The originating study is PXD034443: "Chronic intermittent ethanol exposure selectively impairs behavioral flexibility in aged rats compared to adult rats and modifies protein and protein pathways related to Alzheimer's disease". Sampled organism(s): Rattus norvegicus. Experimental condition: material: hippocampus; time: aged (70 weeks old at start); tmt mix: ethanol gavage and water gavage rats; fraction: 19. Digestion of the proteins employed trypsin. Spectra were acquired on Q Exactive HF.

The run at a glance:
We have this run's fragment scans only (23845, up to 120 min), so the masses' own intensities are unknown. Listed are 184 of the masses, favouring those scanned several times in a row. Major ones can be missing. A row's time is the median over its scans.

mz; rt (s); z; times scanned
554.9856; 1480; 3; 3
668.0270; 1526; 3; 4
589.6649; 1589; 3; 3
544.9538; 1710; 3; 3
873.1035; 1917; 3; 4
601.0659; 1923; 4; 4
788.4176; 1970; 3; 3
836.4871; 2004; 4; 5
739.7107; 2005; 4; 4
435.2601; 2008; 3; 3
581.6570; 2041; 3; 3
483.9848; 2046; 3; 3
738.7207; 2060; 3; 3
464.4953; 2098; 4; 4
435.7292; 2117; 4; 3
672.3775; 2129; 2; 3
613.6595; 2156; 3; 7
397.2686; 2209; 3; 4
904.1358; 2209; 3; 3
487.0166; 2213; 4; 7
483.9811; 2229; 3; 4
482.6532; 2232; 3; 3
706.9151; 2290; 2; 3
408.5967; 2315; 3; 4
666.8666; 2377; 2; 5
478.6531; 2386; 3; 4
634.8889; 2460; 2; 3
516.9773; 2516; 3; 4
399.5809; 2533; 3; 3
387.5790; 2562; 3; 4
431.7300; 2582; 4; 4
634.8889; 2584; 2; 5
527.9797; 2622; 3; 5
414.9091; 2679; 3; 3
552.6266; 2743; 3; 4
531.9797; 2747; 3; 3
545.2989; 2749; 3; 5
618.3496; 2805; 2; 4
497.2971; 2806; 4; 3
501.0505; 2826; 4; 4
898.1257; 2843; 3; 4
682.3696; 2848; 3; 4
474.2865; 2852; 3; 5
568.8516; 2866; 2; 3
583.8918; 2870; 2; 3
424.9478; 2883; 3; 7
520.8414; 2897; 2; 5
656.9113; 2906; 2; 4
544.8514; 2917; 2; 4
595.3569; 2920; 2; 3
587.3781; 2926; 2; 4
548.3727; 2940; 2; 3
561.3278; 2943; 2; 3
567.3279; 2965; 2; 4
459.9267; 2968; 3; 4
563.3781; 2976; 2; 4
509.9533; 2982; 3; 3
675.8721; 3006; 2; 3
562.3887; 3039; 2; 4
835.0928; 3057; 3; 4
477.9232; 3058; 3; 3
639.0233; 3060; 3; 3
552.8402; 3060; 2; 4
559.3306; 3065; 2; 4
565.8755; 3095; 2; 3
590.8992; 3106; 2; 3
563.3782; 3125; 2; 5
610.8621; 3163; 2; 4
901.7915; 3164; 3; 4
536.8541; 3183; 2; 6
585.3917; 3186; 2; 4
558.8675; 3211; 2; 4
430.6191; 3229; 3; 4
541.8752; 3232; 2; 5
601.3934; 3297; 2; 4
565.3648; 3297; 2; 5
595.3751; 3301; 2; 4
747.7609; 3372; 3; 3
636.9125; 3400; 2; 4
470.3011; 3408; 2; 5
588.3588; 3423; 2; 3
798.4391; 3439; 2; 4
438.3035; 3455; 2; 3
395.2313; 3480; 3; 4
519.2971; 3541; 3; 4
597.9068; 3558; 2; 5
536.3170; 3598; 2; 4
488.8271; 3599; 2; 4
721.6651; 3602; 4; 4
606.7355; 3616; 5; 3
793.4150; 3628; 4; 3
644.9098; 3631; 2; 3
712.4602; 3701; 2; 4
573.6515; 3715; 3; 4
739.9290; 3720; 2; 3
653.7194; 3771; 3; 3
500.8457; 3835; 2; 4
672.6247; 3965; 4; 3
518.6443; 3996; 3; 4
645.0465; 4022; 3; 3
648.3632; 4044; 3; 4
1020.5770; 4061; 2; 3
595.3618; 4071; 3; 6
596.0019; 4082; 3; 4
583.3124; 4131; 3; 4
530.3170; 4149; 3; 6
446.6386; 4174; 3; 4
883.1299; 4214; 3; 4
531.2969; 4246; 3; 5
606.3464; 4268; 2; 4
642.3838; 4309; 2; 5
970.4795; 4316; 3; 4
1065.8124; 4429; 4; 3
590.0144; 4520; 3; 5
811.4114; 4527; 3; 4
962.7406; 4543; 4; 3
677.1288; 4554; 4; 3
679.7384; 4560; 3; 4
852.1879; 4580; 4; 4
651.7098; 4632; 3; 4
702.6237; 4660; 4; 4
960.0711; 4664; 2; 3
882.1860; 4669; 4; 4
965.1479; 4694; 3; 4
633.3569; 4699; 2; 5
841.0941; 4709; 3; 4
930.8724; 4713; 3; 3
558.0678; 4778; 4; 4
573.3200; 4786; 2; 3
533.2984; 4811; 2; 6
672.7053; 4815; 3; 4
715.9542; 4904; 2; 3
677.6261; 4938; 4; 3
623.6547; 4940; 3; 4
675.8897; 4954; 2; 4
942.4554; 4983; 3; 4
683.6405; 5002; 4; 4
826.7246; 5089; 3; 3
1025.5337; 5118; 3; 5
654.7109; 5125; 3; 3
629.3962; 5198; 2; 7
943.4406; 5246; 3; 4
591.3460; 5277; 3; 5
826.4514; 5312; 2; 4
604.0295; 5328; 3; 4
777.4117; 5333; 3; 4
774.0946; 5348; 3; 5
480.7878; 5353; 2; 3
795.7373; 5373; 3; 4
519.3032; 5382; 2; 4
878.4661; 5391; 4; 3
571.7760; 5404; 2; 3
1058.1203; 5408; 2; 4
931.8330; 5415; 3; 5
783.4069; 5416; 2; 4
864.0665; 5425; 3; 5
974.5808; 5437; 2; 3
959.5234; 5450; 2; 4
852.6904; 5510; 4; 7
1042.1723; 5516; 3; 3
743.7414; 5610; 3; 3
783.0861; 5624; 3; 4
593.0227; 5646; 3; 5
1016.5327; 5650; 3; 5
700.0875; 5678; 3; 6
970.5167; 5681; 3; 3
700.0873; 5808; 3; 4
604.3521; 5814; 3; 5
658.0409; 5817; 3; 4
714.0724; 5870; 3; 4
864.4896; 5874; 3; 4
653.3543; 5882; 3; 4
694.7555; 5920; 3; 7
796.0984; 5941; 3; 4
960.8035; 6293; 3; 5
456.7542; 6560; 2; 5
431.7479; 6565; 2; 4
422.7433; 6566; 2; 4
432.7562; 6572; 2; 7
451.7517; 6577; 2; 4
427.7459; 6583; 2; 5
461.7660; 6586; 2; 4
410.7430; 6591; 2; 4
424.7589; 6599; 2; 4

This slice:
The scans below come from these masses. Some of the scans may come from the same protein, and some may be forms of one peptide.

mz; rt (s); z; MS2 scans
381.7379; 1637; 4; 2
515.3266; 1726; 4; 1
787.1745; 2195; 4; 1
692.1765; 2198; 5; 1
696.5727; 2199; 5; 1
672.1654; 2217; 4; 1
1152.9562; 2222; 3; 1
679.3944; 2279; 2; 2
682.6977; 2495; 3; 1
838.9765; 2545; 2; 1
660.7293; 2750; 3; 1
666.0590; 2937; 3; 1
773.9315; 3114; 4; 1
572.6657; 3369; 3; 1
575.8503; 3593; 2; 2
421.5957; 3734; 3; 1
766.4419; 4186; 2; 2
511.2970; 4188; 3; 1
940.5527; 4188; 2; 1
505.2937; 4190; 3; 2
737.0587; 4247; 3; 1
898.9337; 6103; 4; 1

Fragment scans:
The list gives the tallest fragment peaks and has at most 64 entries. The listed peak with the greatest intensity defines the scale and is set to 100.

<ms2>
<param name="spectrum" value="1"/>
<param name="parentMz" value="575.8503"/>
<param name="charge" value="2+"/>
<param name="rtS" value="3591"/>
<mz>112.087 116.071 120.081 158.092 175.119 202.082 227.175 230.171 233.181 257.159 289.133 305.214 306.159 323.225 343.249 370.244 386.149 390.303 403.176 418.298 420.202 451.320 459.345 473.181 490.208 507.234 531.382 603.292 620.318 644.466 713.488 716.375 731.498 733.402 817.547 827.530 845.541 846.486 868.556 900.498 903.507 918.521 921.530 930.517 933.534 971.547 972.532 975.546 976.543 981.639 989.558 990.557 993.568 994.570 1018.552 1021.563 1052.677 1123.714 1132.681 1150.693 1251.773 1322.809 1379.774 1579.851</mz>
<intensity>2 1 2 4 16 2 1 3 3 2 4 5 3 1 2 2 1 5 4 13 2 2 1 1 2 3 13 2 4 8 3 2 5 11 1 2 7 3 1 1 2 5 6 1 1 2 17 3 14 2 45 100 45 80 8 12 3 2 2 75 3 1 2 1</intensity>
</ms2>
Annotated peaks: 175.119 (y1); 306.159 (y2); 420.202 (y3); 507.234 (y4); 620.318 (y5); 733.402 (y6); 418.298 (b1); 531.382 (b2); 644.466 (b3); 731.498 (b4); 845.541 (b5); 158.092 (y1-NH3); 289.133 (y2-NH3); 403.176 (y3-NH3); 490.208 (y4-NH3); 603.292 (y5-NH3); 716.375 (y6-NH3); 713.488 (b4-H2O); 827.530 (b5-H2O); 390.303 (a1); 817.547 (a5); 1150.693 (parent); 112.087 (immonium R-NH3); 305.214 (cleaved tag)
Matches:
- (tmtpro)-IILSNMR [firm]

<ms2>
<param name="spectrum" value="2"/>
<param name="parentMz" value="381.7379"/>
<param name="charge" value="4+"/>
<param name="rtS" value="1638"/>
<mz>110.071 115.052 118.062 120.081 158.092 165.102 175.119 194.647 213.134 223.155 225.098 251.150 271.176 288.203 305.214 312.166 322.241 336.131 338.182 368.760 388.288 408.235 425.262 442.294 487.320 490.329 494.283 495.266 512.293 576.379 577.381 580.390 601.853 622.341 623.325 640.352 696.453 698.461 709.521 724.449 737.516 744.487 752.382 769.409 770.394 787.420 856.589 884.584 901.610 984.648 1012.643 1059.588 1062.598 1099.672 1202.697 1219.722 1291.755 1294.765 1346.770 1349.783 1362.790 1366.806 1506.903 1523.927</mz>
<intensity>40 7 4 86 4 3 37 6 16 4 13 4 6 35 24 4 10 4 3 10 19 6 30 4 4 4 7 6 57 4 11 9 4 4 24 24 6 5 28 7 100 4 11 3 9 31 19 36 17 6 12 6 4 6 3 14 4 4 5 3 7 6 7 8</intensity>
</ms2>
Annotated peaks: 175.119 (y1); 288.203 (y2); 425.262 (y3); 213.134 (y3++); 512.293 (y4); 640.352 (y5); 787.420 (y6); 737.516 (b1); 884.584 (b2); 1012.643 (b3); 1099.672 (b4); 158.092 (y1-NH3); 271.176 (y2-NH3); 408.235 (y3-NH3); 494.283 (y4-H2O); 495.266 (y4-NH3); 622.341 (y5-H2O); 623.325 (y5-NH3); 312.166 (y5-NH3++); 769.409 (y6-H2O); 770.394 (y6-NH3); 709.521 (a1); 856.589 (a2); 984.648 (a3); 1523.927 (parent); 223.155 (internal HI-CO); 225.098 (internal SH); 251.150 (internal HI); 338.182 (internal SHI); 110.071 (immonium H); 120.081 (immonium F); 305.214 (cleaved tag)
Matches:
- (tmtpro)-K(tmtpro)FQSHIR [firm]

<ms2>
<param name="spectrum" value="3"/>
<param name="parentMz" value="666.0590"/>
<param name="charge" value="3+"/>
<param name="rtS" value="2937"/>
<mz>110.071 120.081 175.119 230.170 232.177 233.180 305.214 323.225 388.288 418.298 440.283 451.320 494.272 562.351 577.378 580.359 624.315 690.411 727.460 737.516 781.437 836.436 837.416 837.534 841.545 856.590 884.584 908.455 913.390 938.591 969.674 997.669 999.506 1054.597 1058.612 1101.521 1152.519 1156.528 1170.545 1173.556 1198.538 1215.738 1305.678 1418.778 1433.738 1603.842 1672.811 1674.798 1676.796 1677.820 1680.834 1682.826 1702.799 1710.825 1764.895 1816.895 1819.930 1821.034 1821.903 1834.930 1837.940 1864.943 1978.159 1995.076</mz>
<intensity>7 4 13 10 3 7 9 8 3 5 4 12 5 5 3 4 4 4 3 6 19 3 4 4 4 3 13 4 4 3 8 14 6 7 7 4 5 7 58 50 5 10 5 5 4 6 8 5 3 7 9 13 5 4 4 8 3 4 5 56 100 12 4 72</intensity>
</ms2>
Annotated peaks: 451.320 (y1); 580.359 (y2); 781.437 (y4); 999.506 (y5); 737.516 (b1); 884.584 (b2); 997.669 (b3); 1215.738 (b4); 562.351 (y2-H2O); 856.590 (a2); 969.674 (a3); 120.081 (immonium F); 305.214 (cleaved tag)
Matches:
- (tmtpro)-K(tmtpro)FIW(diox)NSEK(tmtpro) [tentative]

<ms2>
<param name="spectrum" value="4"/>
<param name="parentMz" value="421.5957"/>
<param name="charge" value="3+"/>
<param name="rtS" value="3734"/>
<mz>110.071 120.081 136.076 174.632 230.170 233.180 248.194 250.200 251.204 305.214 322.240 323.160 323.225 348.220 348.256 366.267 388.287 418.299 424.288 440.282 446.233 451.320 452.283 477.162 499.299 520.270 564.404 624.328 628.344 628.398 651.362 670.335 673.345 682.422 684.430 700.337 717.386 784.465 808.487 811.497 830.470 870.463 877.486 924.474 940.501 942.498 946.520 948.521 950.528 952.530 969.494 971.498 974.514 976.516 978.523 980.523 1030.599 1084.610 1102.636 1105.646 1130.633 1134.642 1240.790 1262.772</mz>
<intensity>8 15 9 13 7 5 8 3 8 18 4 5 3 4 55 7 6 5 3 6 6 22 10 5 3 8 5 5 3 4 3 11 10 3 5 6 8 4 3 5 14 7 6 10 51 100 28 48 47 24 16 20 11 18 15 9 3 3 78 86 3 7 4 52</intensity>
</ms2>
Annotated peaks: -
Matches: no confident match

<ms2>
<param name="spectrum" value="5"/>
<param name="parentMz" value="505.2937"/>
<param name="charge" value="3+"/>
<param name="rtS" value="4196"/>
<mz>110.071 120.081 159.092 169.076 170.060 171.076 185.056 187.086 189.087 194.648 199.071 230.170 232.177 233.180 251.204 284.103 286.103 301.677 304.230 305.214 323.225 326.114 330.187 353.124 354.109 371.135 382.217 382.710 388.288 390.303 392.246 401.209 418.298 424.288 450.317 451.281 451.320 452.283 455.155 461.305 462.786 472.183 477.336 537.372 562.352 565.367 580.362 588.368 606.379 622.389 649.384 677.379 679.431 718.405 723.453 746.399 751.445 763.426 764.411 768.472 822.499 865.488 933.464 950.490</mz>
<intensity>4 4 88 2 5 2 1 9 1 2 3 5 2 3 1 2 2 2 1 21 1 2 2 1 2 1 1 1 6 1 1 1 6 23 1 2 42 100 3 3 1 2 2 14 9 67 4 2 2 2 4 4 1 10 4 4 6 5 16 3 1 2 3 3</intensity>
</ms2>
Annotated peaks: 451.320 (y1); 580.362 (y2); 649.384 (y3); 763.426 (y4); 382.217 (y4++); 452.283 (b1); 565.367 (b2); 751.445 (b3); 865.488 (b4); 562.352 (y2-H2O); 746.399 (y4-NH3); 424.288 (a1); 537.372 (a2); 723.453 (a3); 171.076 (internal S(-h2o)E-CO); 199.071 (internal S(-h2o)E); 120.081 (immonium F); 159.092 (immonium W); 305.214 (cleaved tag)
Matches:
- (tmtpro)-FIWNS(-h2o)EK(tmtpro) [fair]
- (tmtpro)-FIWNSE(-h2o)K(tmtpro) [speculative]
The peaks do not settle the modification site.

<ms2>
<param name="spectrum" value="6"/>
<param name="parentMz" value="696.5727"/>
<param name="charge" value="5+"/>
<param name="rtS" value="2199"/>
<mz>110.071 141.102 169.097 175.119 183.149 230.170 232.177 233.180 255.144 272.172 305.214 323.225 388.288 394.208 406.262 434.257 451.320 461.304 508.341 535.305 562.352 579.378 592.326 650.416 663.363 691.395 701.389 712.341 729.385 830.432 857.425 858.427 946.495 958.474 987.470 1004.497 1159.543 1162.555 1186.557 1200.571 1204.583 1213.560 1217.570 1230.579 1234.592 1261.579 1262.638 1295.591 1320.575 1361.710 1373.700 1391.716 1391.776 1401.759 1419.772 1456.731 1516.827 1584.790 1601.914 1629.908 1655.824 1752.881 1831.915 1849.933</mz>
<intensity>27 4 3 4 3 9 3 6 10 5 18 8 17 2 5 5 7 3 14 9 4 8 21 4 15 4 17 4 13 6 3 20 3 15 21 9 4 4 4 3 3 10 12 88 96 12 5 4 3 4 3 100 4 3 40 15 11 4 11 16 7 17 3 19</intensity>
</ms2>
Annotated peaks: 451.320 (y1); 508.341 (y2); 579.378 (y3); 650.416 (y4); 1456.731 (y12); 1584.790 (y13); 1655.824 (y14); 1752.881 (y15); 1849.933 (y16); 406.262 (b1); 535.305 (b2); 592.326 (b3); 729.385 (b4); 858.427 (b5); 987.470 (b6); 1419.772 (b7); 1516.827 (b8); 1629.908 (b9); 562.352 (y3-NH3); 1831.915 (y16-H2O); 1401.759 (b7-H2O); 701.389 (b7-H2O++); 830.432 (a5); 1391.776 (a7); 1601.914 (a9); 394.208 (internal PPAQ); 691.395 (internal EEK(tmtpro)); 110.071 (immonium H); 305.214 (cleaved tag)
Matches:
- (tmtpro)-TEGHEEK(tmtpro)PLPPAQSQTQEGGPAAGK(tmtpro) with a sodium ion in place of a proton (+21.982 Da) (unlocalised) [good]

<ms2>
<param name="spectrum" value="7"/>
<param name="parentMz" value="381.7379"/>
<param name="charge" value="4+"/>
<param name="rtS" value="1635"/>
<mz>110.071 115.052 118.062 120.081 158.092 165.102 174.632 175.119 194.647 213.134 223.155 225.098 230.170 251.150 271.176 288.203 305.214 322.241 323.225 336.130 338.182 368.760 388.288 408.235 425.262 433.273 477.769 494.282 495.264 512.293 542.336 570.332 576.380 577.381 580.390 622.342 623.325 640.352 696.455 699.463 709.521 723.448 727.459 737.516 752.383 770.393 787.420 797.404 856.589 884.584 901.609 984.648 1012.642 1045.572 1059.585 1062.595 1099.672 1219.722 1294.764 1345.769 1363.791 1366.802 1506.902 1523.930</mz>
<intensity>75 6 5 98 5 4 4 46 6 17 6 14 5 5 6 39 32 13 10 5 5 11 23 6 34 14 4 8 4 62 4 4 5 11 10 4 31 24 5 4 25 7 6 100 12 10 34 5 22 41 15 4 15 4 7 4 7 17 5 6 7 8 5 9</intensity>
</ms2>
Same precursor as scan 2 and at about the same time. The peaks in common include that scan's b4, y1, y2, y3, y3++, y4, y5 and y6.
Annotated peaks: 175.119 (y1); 288.203 (y2); 425.262 (y3); 213.134 (y3++); 512.293 (y4); 640.352 (y5); 787.420 (y6); 737.516 (b1); 884.584 (b2); 1012.642 (b3); 1099.672 (b4); 158.092 (y1-NH3); 271.176 (y2-NH3); 408.235 (y3-NH3); 494.282 (y4-H2O); 495.264 (y4-NH3); 622.342 (y5-H2O); 623.325 (y5-NH3); 770.393 (y6-NH3); 709.521 (a1); 856.589 (a2); 984.648 (a3); 1523.930 (parent); 223.155 (internal HI-CO); 225.098 (internal SH); 251.150 (internal HI); 338.182 (internal SHI); 110.071 (immonium H); 120.081 (immonium F); 305.214 (cleaved tag)
Matches:
- (tmtpro)-K(tmtpro)FQSHIR [firm]

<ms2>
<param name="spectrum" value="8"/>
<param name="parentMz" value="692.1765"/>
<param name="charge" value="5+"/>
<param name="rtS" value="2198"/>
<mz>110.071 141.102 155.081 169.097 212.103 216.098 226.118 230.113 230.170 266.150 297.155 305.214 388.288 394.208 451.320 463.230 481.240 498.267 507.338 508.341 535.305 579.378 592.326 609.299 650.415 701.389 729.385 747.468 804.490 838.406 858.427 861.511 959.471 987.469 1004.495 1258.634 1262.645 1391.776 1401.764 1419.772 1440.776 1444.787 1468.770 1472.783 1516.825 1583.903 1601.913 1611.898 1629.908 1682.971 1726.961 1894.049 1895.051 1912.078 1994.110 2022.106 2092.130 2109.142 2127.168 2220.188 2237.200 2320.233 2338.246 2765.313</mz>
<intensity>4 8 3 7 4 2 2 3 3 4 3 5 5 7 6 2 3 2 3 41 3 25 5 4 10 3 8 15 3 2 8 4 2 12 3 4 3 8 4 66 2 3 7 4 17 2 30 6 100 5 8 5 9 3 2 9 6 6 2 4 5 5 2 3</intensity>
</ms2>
Compared with scan 6, this peptide measures about 21.98 Da lighter. The peaks in common include scan 6's b6, b7, b8, b9, y1, y2, y3 and y4.
Annotated peaks: 451.320 (y1); 508.341 (y2); 579.378 (y3); 650.415 (y4); 747.468 (y5); 804.490 (y6); 861.511 (y7); 535.305 (b2); 592.326 (b3); 729.385 (b4); 858.427 (b5); 987.469 (b6); 1419.772 (b7); 1516.825 (b8); 1629.908 (b9); 1726.961 (b10); 1895.051 (b12); 1401.764 (b7-H2O); 701.389 (b7-H2O++); 1611.898 (b9-H2O); 2092.130 (b14-H2O); 2220.188 (b15-H2O); 959.471 (a6); 1391.776 (a7); 1601.913 (a9); 141.102 (internal PA-CO); 155.081 (internal GP); 169.097 (internal PA); 212.103 (internal GGP); 216.098 (internal QS); 226.118 (internal GPA); 230.113 (internal QT); 266.150 (internal PPA); 297.155 (internal PAQ); 394.208 (internal PPAQ); 481.240 (internal PPAQS); 609.299 (internal PPAQSQ); 110.071 (immonium H); 305.214 (cleaved tag)
Matches:
- (tmtpro)-TEGHEEK(tmtpro)PLPPAQSQTQEGGPAAGK(tmtpro) [firm]

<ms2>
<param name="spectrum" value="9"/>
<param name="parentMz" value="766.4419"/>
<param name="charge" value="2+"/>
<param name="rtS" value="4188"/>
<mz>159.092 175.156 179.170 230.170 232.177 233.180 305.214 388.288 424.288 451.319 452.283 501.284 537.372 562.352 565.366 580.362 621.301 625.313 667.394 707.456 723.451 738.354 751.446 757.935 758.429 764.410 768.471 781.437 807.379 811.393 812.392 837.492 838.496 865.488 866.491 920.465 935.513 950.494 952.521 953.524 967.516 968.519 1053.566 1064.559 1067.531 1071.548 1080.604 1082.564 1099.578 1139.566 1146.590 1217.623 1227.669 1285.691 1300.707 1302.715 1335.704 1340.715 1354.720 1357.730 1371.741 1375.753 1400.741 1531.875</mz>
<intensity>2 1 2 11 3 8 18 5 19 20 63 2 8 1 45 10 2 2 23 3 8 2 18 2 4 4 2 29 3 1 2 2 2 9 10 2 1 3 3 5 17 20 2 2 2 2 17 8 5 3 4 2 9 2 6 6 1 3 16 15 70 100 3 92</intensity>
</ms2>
Annotated peaks: 451.319 (y1); 580.362 (y2); 667.394 (y3); 781.437 (y4); 967.516 (y5); 1080.604 (y6); 452.283 (b1); 565.366 (b2); 751.446 (b3); 865.488 (b4); 952.521 (b5); 562.352 (y2-H2O); 764.410 (y4-NH3); 950.494 (y5-NH3); 424.288 (a1); 537.372 (a2); 723.451 (a3); 837.492 (a4); 757.935 (parent-NH3++); 1531.875 (parent); 159.092 (immonium W); 305.214 (cleaved tag); 866.491 (b4 iso1); 968.519 (y5 iso1)
Matches:
- (tmtpro)-FIWNSEK(tmtpro) [firm]

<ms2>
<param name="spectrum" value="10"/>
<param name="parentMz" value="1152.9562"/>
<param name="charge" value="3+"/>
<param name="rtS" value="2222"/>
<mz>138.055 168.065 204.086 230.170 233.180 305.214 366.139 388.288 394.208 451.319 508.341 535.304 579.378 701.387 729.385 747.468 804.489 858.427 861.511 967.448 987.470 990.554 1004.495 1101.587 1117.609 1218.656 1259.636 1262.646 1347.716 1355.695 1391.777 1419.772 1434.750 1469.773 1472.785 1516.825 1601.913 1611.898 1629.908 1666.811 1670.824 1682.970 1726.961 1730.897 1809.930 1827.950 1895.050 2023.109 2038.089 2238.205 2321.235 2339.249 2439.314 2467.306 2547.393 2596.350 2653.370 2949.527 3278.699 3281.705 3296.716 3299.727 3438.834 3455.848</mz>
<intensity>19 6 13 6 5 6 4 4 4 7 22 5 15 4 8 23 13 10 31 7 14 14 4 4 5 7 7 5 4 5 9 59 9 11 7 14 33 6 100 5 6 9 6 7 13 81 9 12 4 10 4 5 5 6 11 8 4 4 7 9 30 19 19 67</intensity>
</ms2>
The same neutral mass as scan 8, at another charge and at about the same time. Recurring here: scan 8's b10, b12, y1, y2, y3, y5, y6 and y7.
Annotated peaks: 451.319 (y1); 508.341 (y2); 579.378 (y3); 747.468 (y5); 804.489 (y6); 861.511 (y7); 990.554 (y8); 1347.716 (y11); 1434.750 (y12); 1730.897 (y15); 1827.950 (y16); 2038.089 (y18); 535.304 (b2); 729.385 (b4); 858.427 (b5); 987.470 (b6); 1419.772 (b7); 1516.825 (b8); 1629.908 (b9); 1726.961 (b10); 1895.050 (b12); 2023.109 (b13); 2238.205 (b15); 2339.249 (b16); 2467.306 (b17); 2596.350 (b18); 2653.370 (b19); 1355.695 (b20++); 2949.527 (b23); 1101.587 (y9-NH3); 1809.930 (y16-H2O); 701.387 (b7-H2O++); 1611.898 (b9-H2O); 2321.235 (b16-H2O); 1391.777 (a7); 1601.913 (a9); 2439.314 (a17); 394.208 (internal PPAQ); 305.214 (cleaved tag)
Matches:
- (tmtpro)-TEGHEEK(tmtpro)PLPPAQSQTQEGGPAAGK(tmtpro) [firm]

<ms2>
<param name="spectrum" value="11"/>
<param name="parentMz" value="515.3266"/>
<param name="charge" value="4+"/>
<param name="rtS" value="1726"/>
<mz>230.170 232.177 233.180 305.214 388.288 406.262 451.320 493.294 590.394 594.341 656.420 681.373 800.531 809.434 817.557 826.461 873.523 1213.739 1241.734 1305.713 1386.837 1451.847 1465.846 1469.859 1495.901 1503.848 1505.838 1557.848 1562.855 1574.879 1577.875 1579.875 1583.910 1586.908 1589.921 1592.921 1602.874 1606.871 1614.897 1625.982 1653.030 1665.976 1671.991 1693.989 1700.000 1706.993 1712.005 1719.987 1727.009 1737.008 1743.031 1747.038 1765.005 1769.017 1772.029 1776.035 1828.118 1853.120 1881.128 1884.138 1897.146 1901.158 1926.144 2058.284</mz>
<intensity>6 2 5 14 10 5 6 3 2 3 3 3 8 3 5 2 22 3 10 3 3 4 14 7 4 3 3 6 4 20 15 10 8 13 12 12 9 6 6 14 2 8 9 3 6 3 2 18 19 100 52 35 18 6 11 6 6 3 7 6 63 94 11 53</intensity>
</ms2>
Annotated peaks: 451.320 (y1); 817.557 (y4); 1653.030 (y9); 406.262 (b1); 493.294 (b2); 594.341 (b3); 681.373 (b4); 809.434 (b5); 1241.734 (b6); 590.394 (y2-NH3); 800.531 (y4-NH3); 1213.739 (a6); 2058.284 (parent); 305.214 (cleaved tag)
Matches:
- (tmtpro)-TSTSQK(tmtpro)PLRK(tmtpro) [good]

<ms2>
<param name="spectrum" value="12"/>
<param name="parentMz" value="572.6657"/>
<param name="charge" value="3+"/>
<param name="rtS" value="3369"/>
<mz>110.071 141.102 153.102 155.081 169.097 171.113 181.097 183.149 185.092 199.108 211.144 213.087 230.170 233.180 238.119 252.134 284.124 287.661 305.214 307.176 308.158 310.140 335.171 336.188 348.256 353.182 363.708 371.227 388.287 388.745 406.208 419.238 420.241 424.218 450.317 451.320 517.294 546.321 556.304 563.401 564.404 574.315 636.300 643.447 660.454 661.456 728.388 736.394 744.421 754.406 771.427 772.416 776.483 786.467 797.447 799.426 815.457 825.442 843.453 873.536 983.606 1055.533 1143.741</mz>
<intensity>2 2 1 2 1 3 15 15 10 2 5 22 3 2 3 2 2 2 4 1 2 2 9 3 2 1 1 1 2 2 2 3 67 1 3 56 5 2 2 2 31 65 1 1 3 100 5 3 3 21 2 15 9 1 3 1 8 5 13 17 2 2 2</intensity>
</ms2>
Annotated peaks: 451.320 (y1); 564.404 (y2); 661.456 (y3); 776.483 (y4); 388.745 (y4++); 873.536 (y5); 420.241 (b1); 517.294 (b2); 574.315 (b3); 772.416 (b5); 843.453 (b6); 1055.533 (b8); 643.447 (y3-H2O); 556.304 (b3-H2O); 754.406 (b5-H2O); 825.442 (b6-H2O); 546.321 (a3); 744.421 (a5); 815.457 (a6); 141.102 (internal AP-CO); 155.081 (internal PG); 169.097 (internal AP); 171.113 (internal PT-CO); 181.097 (internal PT-H2O); 183.149 (internal PL-CO); 185.092 (internal PD-CO); 199.108 (internal PT); 211.144 (internal PL); 213.087 (internal PD); 252.134 (internal PGP); 284.124 (internal APD); 310.140 (internal PDP); 353.182 (internal PGPT); 424.218 (internal PGPTA); 305.214 (cleaved tag)
Matches:
- (tmtpro)-DPGPTAPDPLK(tmtpro) [firm]

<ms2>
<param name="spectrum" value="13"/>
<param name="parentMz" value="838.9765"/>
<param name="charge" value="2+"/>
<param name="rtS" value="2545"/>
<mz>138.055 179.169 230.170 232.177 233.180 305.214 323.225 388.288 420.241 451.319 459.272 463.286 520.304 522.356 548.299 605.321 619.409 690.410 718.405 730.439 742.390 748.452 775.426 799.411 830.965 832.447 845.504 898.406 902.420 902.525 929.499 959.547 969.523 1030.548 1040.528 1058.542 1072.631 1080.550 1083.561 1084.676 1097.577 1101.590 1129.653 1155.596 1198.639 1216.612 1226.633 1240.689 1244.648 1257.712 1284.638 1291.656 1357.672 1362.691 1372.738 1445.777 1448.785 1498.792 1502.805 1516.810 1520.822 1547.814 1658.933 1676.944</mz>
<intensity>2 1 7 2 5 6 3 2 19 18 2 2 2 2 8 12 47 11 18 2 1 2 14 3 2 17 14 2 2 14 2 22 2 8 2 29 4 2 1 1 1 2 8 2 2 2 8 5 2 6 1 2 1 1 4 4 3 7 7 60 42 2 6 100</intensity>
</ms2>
Annotated peaks: 451.319 (y1); 522.356 (y2); 619.409 (y3); 748.452 (y4); 845.504 (y5); 902.525 (y6); 959.547 (y7); 1072.631 (y8); 1129.653 (y9); 1257.712 (y10); 420.241 (b1); 548.299 (b2); 605.321 (b3); 718.405 (b4); 775.426 (b5); 832.447 (b6); 929.499 (b7); 1058.542 (b8); 1155.596 (b9); 1226.633 (b10); 730.439 (y4-H2O); 1240.689 (y10-NH3); 1040.528 (b8-H2O); 520.304 (a2); 690.410 (a4); 1030.548 (a8); 1198.639 (a10); 1676.944 (parent); 305.214 (cleaved tag)
Matches:
- (tmtpro)-N(deam)QGLGGPEPAK(tmtpro) [firm]

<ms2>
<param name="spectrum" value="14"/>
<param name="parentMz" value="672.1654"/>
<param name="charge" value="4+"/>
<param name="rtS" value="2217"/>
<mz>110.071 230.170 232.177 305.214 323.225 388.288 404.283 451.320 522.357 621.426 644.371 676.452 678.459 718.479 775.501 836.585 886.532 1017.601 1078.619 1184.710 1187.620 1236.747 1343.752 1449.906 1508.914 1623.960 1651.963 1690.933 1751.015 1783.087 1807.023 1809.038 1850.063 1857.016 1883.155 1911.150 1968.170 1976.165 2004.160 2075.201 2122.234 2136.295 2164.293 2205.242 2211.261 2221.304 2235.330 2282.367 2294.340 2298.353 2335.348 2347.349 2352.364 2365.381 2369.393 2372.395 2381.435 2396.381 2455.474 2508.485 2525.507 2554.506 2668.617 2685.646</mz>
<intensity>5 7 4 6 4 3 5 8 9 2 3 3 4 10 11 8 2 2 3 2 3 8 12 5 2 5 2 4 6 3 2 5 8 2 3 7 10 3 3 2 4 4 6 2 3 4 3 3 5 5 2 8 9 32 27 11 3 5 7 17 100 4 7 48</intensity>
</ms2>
Annotated peaks: 451.320 (y1); 522.357 (y2); 621.426 (y3); 718.479 (y4); 775.501 (y5); 1017.601 (y7); 1449.906 (y8); 1651.963 (y10); 1850.063 (y12); 2282.367 (y13); 404.283 (b1); 836.585 (b2); 1236.747 (b6); 1783.087 (b8); 1911.150 (b9); 1968.170 (b10); 2164.293 (b12); 2235.330 (b13); 886.532 (y6-NH3); 1883.155 (a9); 2136.295 (a12); 2685.646 (parent); 305.214 (cleaved tag)
Matches:
- (tmtpro)-VK(tmtpro)PTSDK(tmtpro)NQGPVAK(tmtpro) [firm]

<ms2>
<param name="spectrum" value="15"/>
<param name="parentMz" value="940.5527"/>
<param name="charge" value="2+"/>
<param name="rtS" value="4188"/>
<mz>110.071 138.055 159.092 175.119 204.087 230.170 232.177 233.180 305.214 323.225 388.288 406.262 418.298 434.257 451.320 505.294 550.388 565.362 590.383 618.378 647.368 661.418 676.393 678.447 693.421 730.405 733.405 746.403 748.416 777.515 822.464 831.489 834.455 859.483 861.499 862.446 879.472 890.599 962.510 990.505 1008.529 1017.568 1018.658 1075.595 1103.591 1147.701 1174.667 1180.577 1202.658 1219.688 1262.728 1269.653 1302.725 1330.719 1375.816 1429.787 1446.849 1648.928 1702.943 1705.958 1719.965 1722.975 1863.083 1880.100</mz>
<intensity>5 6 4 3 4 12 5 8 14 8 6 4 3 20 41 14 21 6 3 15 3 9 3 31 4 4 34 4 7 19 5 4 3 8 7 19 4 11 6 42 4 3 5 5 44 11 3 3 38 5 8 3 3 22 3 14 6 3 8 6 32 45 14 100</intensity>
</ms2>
Annotated peaks: 451.320 (y1); 550.388 (y2); 678.447 (y3); 777.515 (y4); 890.599 (y5); 1018.658 (y6); 1147.701 (y7); 1262.728 (y8); 1375.816 (y9); 1446.849 (y10); 434.257 (b1); 505.294 (b2); 618.378 (b3); 733.405 (b4); 862.446 (b5); 990.505 (b6); 1103.591 (b7); 1202.658 (b8); 1330.719 (b9); 1429.787 (b10); 661.418 (y3-NH3); 406.262 (a1); 590.383 (a3); 834.455 (a5); 962.510 (a6); 1075.595 (a7); 1174.667 (a8); 1302.725 (a9); 1880.100 (parent); 305.214 (cleaved tag)
Matches:
- (tmtpro)-EALDEQLVQVK(tmtpro) [firm]

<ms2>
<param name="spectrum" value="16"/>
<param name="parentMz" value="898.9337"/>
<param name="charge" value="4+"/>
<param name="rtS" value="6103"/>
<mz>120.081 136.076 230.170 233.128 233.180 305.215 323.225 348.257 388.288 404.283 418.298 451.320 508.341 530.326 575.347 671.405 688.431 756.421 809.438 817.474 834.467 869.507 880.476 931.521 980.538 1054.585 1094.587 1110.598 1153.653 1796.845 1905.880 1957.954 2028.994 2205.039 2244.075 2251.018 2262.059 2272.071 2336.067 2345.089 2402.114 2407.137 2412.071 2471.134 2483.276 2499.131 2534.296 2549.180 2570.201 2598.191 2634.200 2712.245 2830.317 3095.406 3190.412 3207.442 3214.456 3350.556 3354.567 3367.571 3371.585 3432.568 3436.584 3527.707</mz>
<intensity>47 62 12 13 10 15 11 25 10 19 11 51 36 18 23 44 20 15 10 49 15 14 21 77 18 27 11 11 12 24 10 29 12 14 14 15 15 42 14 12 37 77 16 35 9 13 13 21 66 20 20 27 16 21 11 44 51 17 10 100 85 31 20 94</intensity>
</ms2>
Annotated peaks: -
Matches: unassigned

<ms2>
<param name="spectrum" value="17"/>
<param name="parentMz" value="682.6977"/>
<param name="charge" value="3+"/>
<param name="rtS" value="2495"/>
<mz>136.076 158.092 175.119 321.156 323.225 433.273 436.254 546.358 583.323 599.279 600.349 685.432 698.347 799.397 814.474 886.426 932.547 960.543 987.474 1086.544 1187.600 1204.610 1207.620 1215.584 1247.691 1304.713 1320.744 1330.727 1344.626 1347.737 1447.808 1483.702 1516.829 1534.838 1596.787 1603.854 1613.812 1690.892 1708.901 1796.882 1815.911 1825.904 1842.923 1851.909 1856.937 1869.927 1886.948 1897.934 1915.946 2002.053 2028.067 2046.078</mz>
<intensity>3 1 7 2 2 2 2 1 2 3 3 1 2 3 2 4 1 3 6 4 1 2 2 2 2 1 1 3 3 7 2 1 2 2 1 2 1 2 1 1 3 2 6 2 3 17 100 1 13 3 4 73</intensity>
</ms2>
Annotated peaks: 175.119 (y1); 599.279 (y5); 698.347 (y6); 799.397 (y7); 886.426 (y8); 987.474 (y9); 1086.544 (y10); 1215.584 (y11); 1344.626 (y12); 1613.812 (y14); 433.273 (b1); 546.358 (b2); 960.543 (b5); 1247.691 (b8); 1447.808 (b10); 1534.838 (b11); 1708.901 (b13); 158.092 (y1-NH3); 321.156 (y2-NH3); 1483.702 (y13-NH3); 1596.787 (y14-NH3); 685.432 (b3-NH3); 814.474 (b4-NH3); 1330.727 (b9-H2O); 1516.829 (b11-H2O); 1603.854 (b12-H2O); 1690.892 (b13-H2O); 932.547 (a5); 2046.078 (parent); 136.076 (immonium Y)
Matches:
- (tmtpro)-QIREEVTSTVSSSYR [firm]

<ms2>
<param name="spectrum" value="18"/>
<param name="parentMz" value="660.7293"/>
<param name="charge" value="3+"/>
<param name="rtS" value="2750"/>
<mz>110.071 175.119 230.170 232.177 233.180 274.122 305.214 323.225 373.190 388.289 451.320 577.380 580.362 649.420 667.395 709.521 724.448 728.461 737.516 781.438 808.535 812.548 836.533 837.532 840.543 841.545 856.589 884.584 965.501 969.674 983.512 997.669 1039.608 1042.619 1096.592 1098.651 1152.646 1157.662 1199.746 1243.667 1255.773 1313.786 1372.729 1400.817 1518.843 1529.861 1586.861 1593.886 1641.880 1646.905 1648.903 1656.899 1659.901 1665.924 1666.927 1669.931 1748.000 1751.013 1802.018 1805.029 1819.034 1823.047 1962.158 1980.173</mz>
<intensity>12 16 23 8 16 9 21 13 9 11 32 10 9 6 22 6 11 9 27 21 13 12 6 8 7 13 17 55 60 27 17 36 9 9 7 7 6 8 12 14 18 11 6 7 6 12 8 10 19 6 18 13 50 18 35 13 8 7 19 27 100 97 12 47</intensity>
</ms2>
Compared with scan 9, the neutral mass is about 448.30 Da heavier. The peaks in common include that scan's y1, y2, y3 and y4. Shifted by that mass: that scan's b3 to 1199.746 (b4 here), b4 to 1313.786 (b5 here), b5 to 1400.817 (b6 here).
Annotated peaks: 451.320 (y1); 580.362 (y2); 667.395 (y3); 781.438 (y4); 983.512 (y5); 1096.592 (y6); 1243.667 (y7); 737.516 (b1); 884.584 (b2); 997.669 (b3); 1199.746 (b4); 1313.786 (b5); 1400.817 (b6); 1529.861 (b7); 965.501 (y5-H2O); 709.521 (a1); 856.589 (a2); 969.674 (a3); 1980.173 (parent); 305.214 (cleaved tag)
Matches:
- (tmtpro)-K(tmtpro)FIW(ox)NSEK(tmtpro) [good]

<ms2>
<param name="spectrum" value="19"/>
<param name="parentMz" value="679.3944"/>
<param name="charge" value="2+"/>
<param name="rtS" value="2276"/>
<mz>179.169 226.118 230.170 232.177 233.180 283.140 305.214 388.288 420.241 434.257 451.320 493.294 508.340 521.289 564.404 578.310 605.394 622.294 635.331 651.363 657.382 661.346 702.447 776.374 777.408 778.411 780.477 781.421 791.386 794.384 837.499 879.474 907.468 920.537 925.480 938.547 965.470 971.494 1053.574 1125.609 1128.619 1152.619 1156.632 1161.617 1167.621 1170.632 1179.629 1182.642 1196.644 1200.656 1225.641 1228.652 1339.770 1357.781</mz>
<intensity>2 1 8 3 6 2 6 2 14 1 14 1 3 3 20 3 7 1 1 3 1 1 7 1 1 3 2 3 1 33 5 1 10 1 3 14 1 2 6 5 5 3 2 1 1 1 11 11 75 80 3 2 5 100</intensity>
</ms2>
Annotated peaks: 451.320 (y1); 564.404 (y2); 780.477 (y4); 837.499 (y5); 938.547 (y6); 420.241 (b1); 521.289 (b2); 578.310 (b3); 794.384 (b5); 907.468 (b6); 920.537 (y6-H2O); 661.346 (b4-H2O); 776.374 (b5-H2O); 493.294 (a2); 879.474 (a6); 1357.781 (parent); 305.214 (cleaved tag)
Matches:
- (tmtpro)-DTGTDLK(tmtpro) [firm]

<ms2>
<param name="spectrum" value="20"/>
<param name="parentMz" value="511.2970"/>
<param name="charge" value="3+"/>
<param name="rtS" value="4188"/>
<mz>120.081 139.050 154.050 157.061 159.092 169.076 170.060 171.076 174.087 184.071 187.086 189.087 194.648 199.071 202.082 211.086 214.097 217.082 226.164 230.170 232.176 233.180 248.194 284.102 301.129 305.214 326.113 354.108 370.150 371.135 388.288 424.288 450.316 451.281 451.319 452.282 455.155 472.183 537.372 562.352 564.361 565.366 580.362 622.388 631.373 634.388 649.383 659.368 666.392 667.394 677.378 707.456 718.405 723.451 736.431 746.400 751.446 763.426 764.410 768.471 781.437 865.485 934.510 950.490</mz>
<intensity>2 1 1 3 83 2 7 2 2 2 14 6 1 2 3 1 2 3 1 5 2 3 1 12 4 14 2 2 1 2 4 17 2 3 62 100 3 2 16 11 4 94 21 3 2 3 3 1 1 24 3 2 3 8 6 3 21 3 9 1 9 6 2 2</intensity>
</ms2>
Same neutral mass as scan 9, at another charge and at about the same time. The peaks in common include that scan's b1, b2, b3, b4, y1, y2, y3 and y4.
Annotated peaks: 451.319 (y1); 226.164 (y1++); 580.362 (y2); 667.394 (y3); 781.437 (y4); 452.282 (b1); 565.366 (b2); 751.446 (b3); 865.485 (b4); 562.352 (y2-H2O); 649.383 (y3-H2O); 763.426 (y4-H2O); 764.410 (y4-NH3); 950.490 (y5-NH3); 934.510 (b5-H2O); 424.288 (a1); 537.372 (a2); 723.451 (a3); 174.087 (internal NS-CO); 184.071 (internal NS-H2O); 189.087 (internal SE-CO); 199.071 (internal SE-H2O); 202.082 (internal NS); 217.082 (internal SE); 301.129 (internal WN); 120.081 (immonium F); 159.092 (immonium W); 305.214 (cleaved tag)
Matches:
- (tmtpro)-FIWNSEK(tmtpro) [firm]

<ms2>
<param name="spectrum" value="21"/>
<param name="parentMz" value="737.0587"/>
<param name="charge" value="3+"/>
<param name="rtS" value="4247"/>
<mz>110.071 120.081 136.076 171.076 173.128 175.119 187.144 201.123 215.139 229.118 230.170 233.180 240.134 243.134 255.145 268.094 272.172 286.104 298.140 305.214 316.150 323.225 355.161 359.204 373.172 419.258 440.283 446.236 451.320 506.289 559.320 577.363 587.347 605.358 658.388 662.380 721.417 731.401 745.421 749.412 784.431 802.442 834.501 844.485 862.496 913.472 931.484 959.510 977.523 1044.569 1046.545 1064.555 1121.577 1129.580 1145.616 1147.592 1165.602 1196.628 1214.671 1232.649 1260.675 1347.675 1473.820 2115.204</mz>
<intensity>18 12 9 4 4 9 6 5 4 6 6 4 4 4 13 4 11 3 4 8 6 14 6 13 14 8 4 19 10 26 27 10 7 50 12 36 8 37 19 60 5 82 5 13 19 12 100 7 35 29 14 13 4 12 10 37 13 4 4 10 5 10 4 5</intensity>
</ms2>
Annotated peaks: 175.119 (y1); 272.172 (y2); 359.204 (y3); 446.236 (y4); 559.320 (y5); 658.388 (y6); 745.421 (y7); 802.442 (y8); 931.484 (y9); 1044.569 (y10); 1145.616 (y11); 1232.649 (y12); 1347.675 (y13); 419.258 (b1); 506.289 (b2); 605.358 (b3); 662.380 (b4); 749.412 (b5); 862.496 (b6); 977.523 (b7); 1064.555 (b8); 1165.602 (b9); 255.145 (y2-NH3); 784.431 (y8-H2O); 913.472 (y9-H2O); 587.347 (b3-H2O); 731.401 (b5-H2O); 844.485 (b6-H2O); 959.510 (b7-H2O); 1046.545 (b8-H2O); 1147.592 (b9-H2O); 1260.675 (b10-H2O); 577.363 (a3); 721.417 (a5); 834.501 (a6); 173.128 (internal SL-CO); 187.144 (internal TI-CO); 201.123 (internal SL); 215.139 (internal TI); 229.118 (internal LD); 243.134 (internal IE); 298.140 (internal SLD-H2O); 316.150 (internal SLD); 373.172 (internal GSLD); 305.214 (cleaved tag)
Matches:
- (tmtpro)-NSVGSLDSTIEGSVISSPR [firm]

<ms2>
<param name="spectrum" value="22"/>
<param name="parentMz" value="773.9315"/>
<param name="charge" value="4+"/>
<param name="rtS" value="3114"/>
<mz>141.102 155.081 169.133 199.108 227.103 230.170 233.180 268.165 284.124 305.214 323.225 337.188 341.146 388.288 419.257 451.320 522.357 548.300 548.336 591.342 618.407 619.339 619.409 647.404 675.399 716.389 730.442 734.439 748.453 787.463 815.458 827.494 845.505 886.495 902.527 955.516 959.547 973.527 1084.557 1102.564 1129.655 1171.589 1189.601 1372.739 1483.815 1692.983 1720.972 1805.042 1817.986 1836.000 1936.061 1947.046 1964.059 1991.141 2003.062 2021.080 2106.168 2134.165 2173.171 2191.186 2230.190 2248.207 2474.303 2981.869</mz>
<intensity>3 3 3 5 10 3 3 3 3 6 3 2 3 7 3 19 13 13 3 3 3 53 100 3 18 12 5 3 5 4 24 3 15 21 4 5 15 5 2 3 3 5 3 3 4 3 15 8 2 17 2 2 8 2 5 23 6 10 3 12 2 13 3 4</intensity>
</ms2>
Against scan 13, the neutral mass is about 1415.76 Da heavier. Recurring here: that scan's y1, y2, y3, y4, y5, y6, y7 and y9. Shifted by that mass: scan 13's b1 to 1836.000 (b12 here), b2 to 1964.059 (b13 here), b3 to 2021.080 (b14 here), b4 to 2134.165 (b15 here), b5 to 2191.186 (b16 here).
Annotated peaks: 451.320 (y1); 522.357 (y2); 619.409 (y3); 748.453 (y4); 845.505 (y5); 902.527 (y6); 959.547 (y7); 1129.655 (y9); 1372.739 (y11); 1805.042 (y12); 1991.141 (y14); 419.257 (b1); 548.300 (b2); 619.339 (b3); 716.389 (b4); 815.458 (b5); 886.495 (b6); 973.527 (b7); 1102.564 (b8); 1189.601 (b9); 1720.972 (b11); 1836.000 (b12); 1964.059 (b13); 2021.080 (b14); 2134.165 (b15); 2191.186 (b16); 2248.207 (b17); 2474.303 (b19); 730.442 (y4-H2O); 827.494 (y5-H2O); 955.516 (b7-H2O); 1084.557 (b8-H2O); 1171.589 (b9-H2O); 1817.986 (b12-H2O); 1947.046 (b13-NH3); 2003.062 (b14-H2O); 2173.171 (b16-H2O); 2230.190 (b17-H2O); 591.342 (a3); 787.463 (a5); 1692.983 (a11); 1936.061 (a13); 2106.168 (a15); 155.081 (internal GP); 199.108 (internal PE-CO); 227.103 (internal PE); 268.165 (internal APV); 284.124 (internal GPE); 341.146 (internal GGPE); 548.336 (internal K(tmtpro)N(deam)); 647.404 (internal VK(tmtpro)N(deam)); 734.439 (internal SVK(tmtpro)N(deam)); 305.214 (cleaved tag)
Matches:
- (tmtpro)-NEAPVASESVK(tmtpro)N(deam)QGLGGPEPAK(tmtpro) [good]
- (tmtpro)-NEAPVASESVK(tmtpro)NQ(deam)GLGGPEPAK(tmtpro) [speculative]
The peaks do not settle the modification site.

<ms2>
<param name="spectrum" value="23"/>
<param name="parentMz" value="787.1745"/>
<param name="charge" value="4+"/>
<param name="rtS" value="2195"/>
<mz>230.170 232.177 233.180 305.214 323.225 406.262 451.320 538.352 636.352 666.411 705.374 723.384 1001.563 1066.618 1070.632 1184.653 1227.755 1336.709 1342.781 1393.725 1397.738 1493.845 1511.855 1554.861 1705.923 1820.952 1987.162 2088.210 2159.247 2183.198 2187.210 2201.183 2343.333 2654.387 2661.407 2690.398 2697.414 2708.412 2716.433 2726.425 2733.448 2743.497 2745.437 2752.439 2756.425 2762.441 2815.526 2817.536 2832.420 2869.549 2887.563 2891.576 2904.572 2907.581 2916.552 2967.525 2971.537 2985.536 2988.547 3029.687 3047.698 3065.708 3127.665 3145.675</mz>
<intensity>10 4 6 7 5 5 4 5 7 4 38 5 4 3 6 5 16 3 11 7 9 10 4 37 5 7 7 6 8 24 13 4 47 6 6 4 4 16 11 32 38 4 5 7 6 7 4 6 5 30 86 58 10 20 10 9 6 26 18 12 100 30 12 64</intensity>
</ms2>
Annotated peaks: 451.320 (y1); 538.352 (y2); 666.411 (y3); 1227.755 (y5); 1342.781 (y6); 1554.861 (y8); 1987.162 (y9); 2088.210 (y10); 2159.247 (y11); 406.262 (b1); 636.352 (b3); 723.384 (b4); 705.374 (b4-H2O); 1493.845 (b9-H3PO4); 1705.923 (b11-H3PO4); 1820.952 (b12-H3PO4); 3145.675 (parent); 305.214 (cleaved tag)
Matches:
- (tmtpro)-TTESPS(ph)ATK(tmtpro)PDDK(tmtpro)EQSK(tmtpro) [fair]
- (tmtpro)-TTES(ph)PSATK(tmtpro)PDDK(tmtpro)EQSK(tmtpro) [speculative]
The peaks do not settle the modification site.

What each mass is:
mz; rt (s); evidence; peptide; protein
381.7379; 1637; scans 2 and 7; (tmtpro)-K(tmtpro)FQSHIR; Iqsec2
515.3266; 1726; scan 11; (tmtpro)-TSTSQK(tmtpro)PLRK(tmtpro); Map6
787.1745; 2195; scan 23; (tmtpro)-TTESPS(ph)ATK(tmtpro)PDDK(tmtpro)EQSK(tmtpro) (site uncertain); Map6
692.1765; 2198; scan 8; (tmtpro)-TEGHEEK(tmtpro)PLPPAQSQTQEGGPAAGK(tmtpro); Map6
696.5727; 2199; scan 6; (tmtpro)-TEGHEEK(tmtpro)PLPPAQSQTQEGGPAAGK(tmtpro) with a sodium ion in place of a proton (+21.982 Da) (unlocalised); Map6
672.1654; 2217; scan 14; (tmtpro)-VK(tmtpro)PTSDK(tmtpro)NQGPVAK(tmtpro); Map6
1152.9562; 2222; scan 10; (tmtpro)-TEGHEEK(tmtpro)PLPPAQSQTQEGGPAAGK(tmtpro); Map6
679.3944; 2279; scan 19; (tmtpro)-DTGTDLK(tmtpro); Map6
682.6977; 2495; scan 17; (tmtpro)-QIREEVTSTVSSSYR; Map6
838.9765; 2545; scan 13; (tmtpro)-N(deam)QGLGGPEPAK(tmtpro); Map6
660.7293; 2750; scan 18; (tmtpro)-K(tmtpro)FIW(ox)NSEK(tmtpro); Atp1b1
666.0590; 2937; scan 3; (tmtpro)-K(tmtpro)FIW(diox)NSEK(tmtpro) (only a guess); Atp1b1, if the peptide is right
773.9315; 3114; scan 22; (tmtpro)-NEAPVASESVK(tmtpro)N(deam)QGLGGPEPAK(tmtpro) (site uncertain); Map6
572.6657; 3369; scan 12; (tmtpro)-DPGPTAPDPLK(tmtpro); Map6
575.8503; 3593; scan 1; (tmtpro)-IILSNMR; Iqsec2
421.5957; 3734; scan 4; no label; -
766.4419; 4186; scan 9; (tmtpro)-FIWNSEK(tmtpro); Atp1b1
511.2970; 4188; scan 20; (tmtpro)-FIWNSEK(tmtpro); Atp1b1
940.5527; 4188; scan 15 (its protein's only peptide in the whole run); (tmtpro)-EALDEQLVQVK(tmtpro); Jakmip1 (rests on one peptide)
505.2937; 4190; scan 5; (tmtpro)-FIWNS(-h2o)EK(tmtpro) (site uncertain); Atp1b1
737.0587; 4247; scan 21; (tmtpro)-NSVGSLDSTIEGSVISSPR; Iqsec2
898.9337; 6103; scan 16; no label; -

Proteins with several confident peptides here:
- Scans 1, 2, 7 and 21: 3 peptides of IQ motif and Sec7 domain ArfGEF 2 (Iqsec2, A0A8I6GKX8). These scans cover residues 383-389, 839-845 and 1157-1175 of its 1488 residues.
- Scans 5, 9, 18 and 20: 2 peptides of Sodium/potassium-transporting ATPase subunit beta-1 (Atp1b1, P07340). These scans cover residues 14-21 of its 304 residues. Scan 3 may belong here too.
- Scans 6, 8, 10, 11, 12, 13, 14, 17, 19, 22 and 23: 9 peptides of Microtubule-associated protein 6 (Map6, Q63560). These scans cover residues 248-272, 463-477, 562-571, 587-603, 617-630, 802-830 and 909-919 of its 952 residues.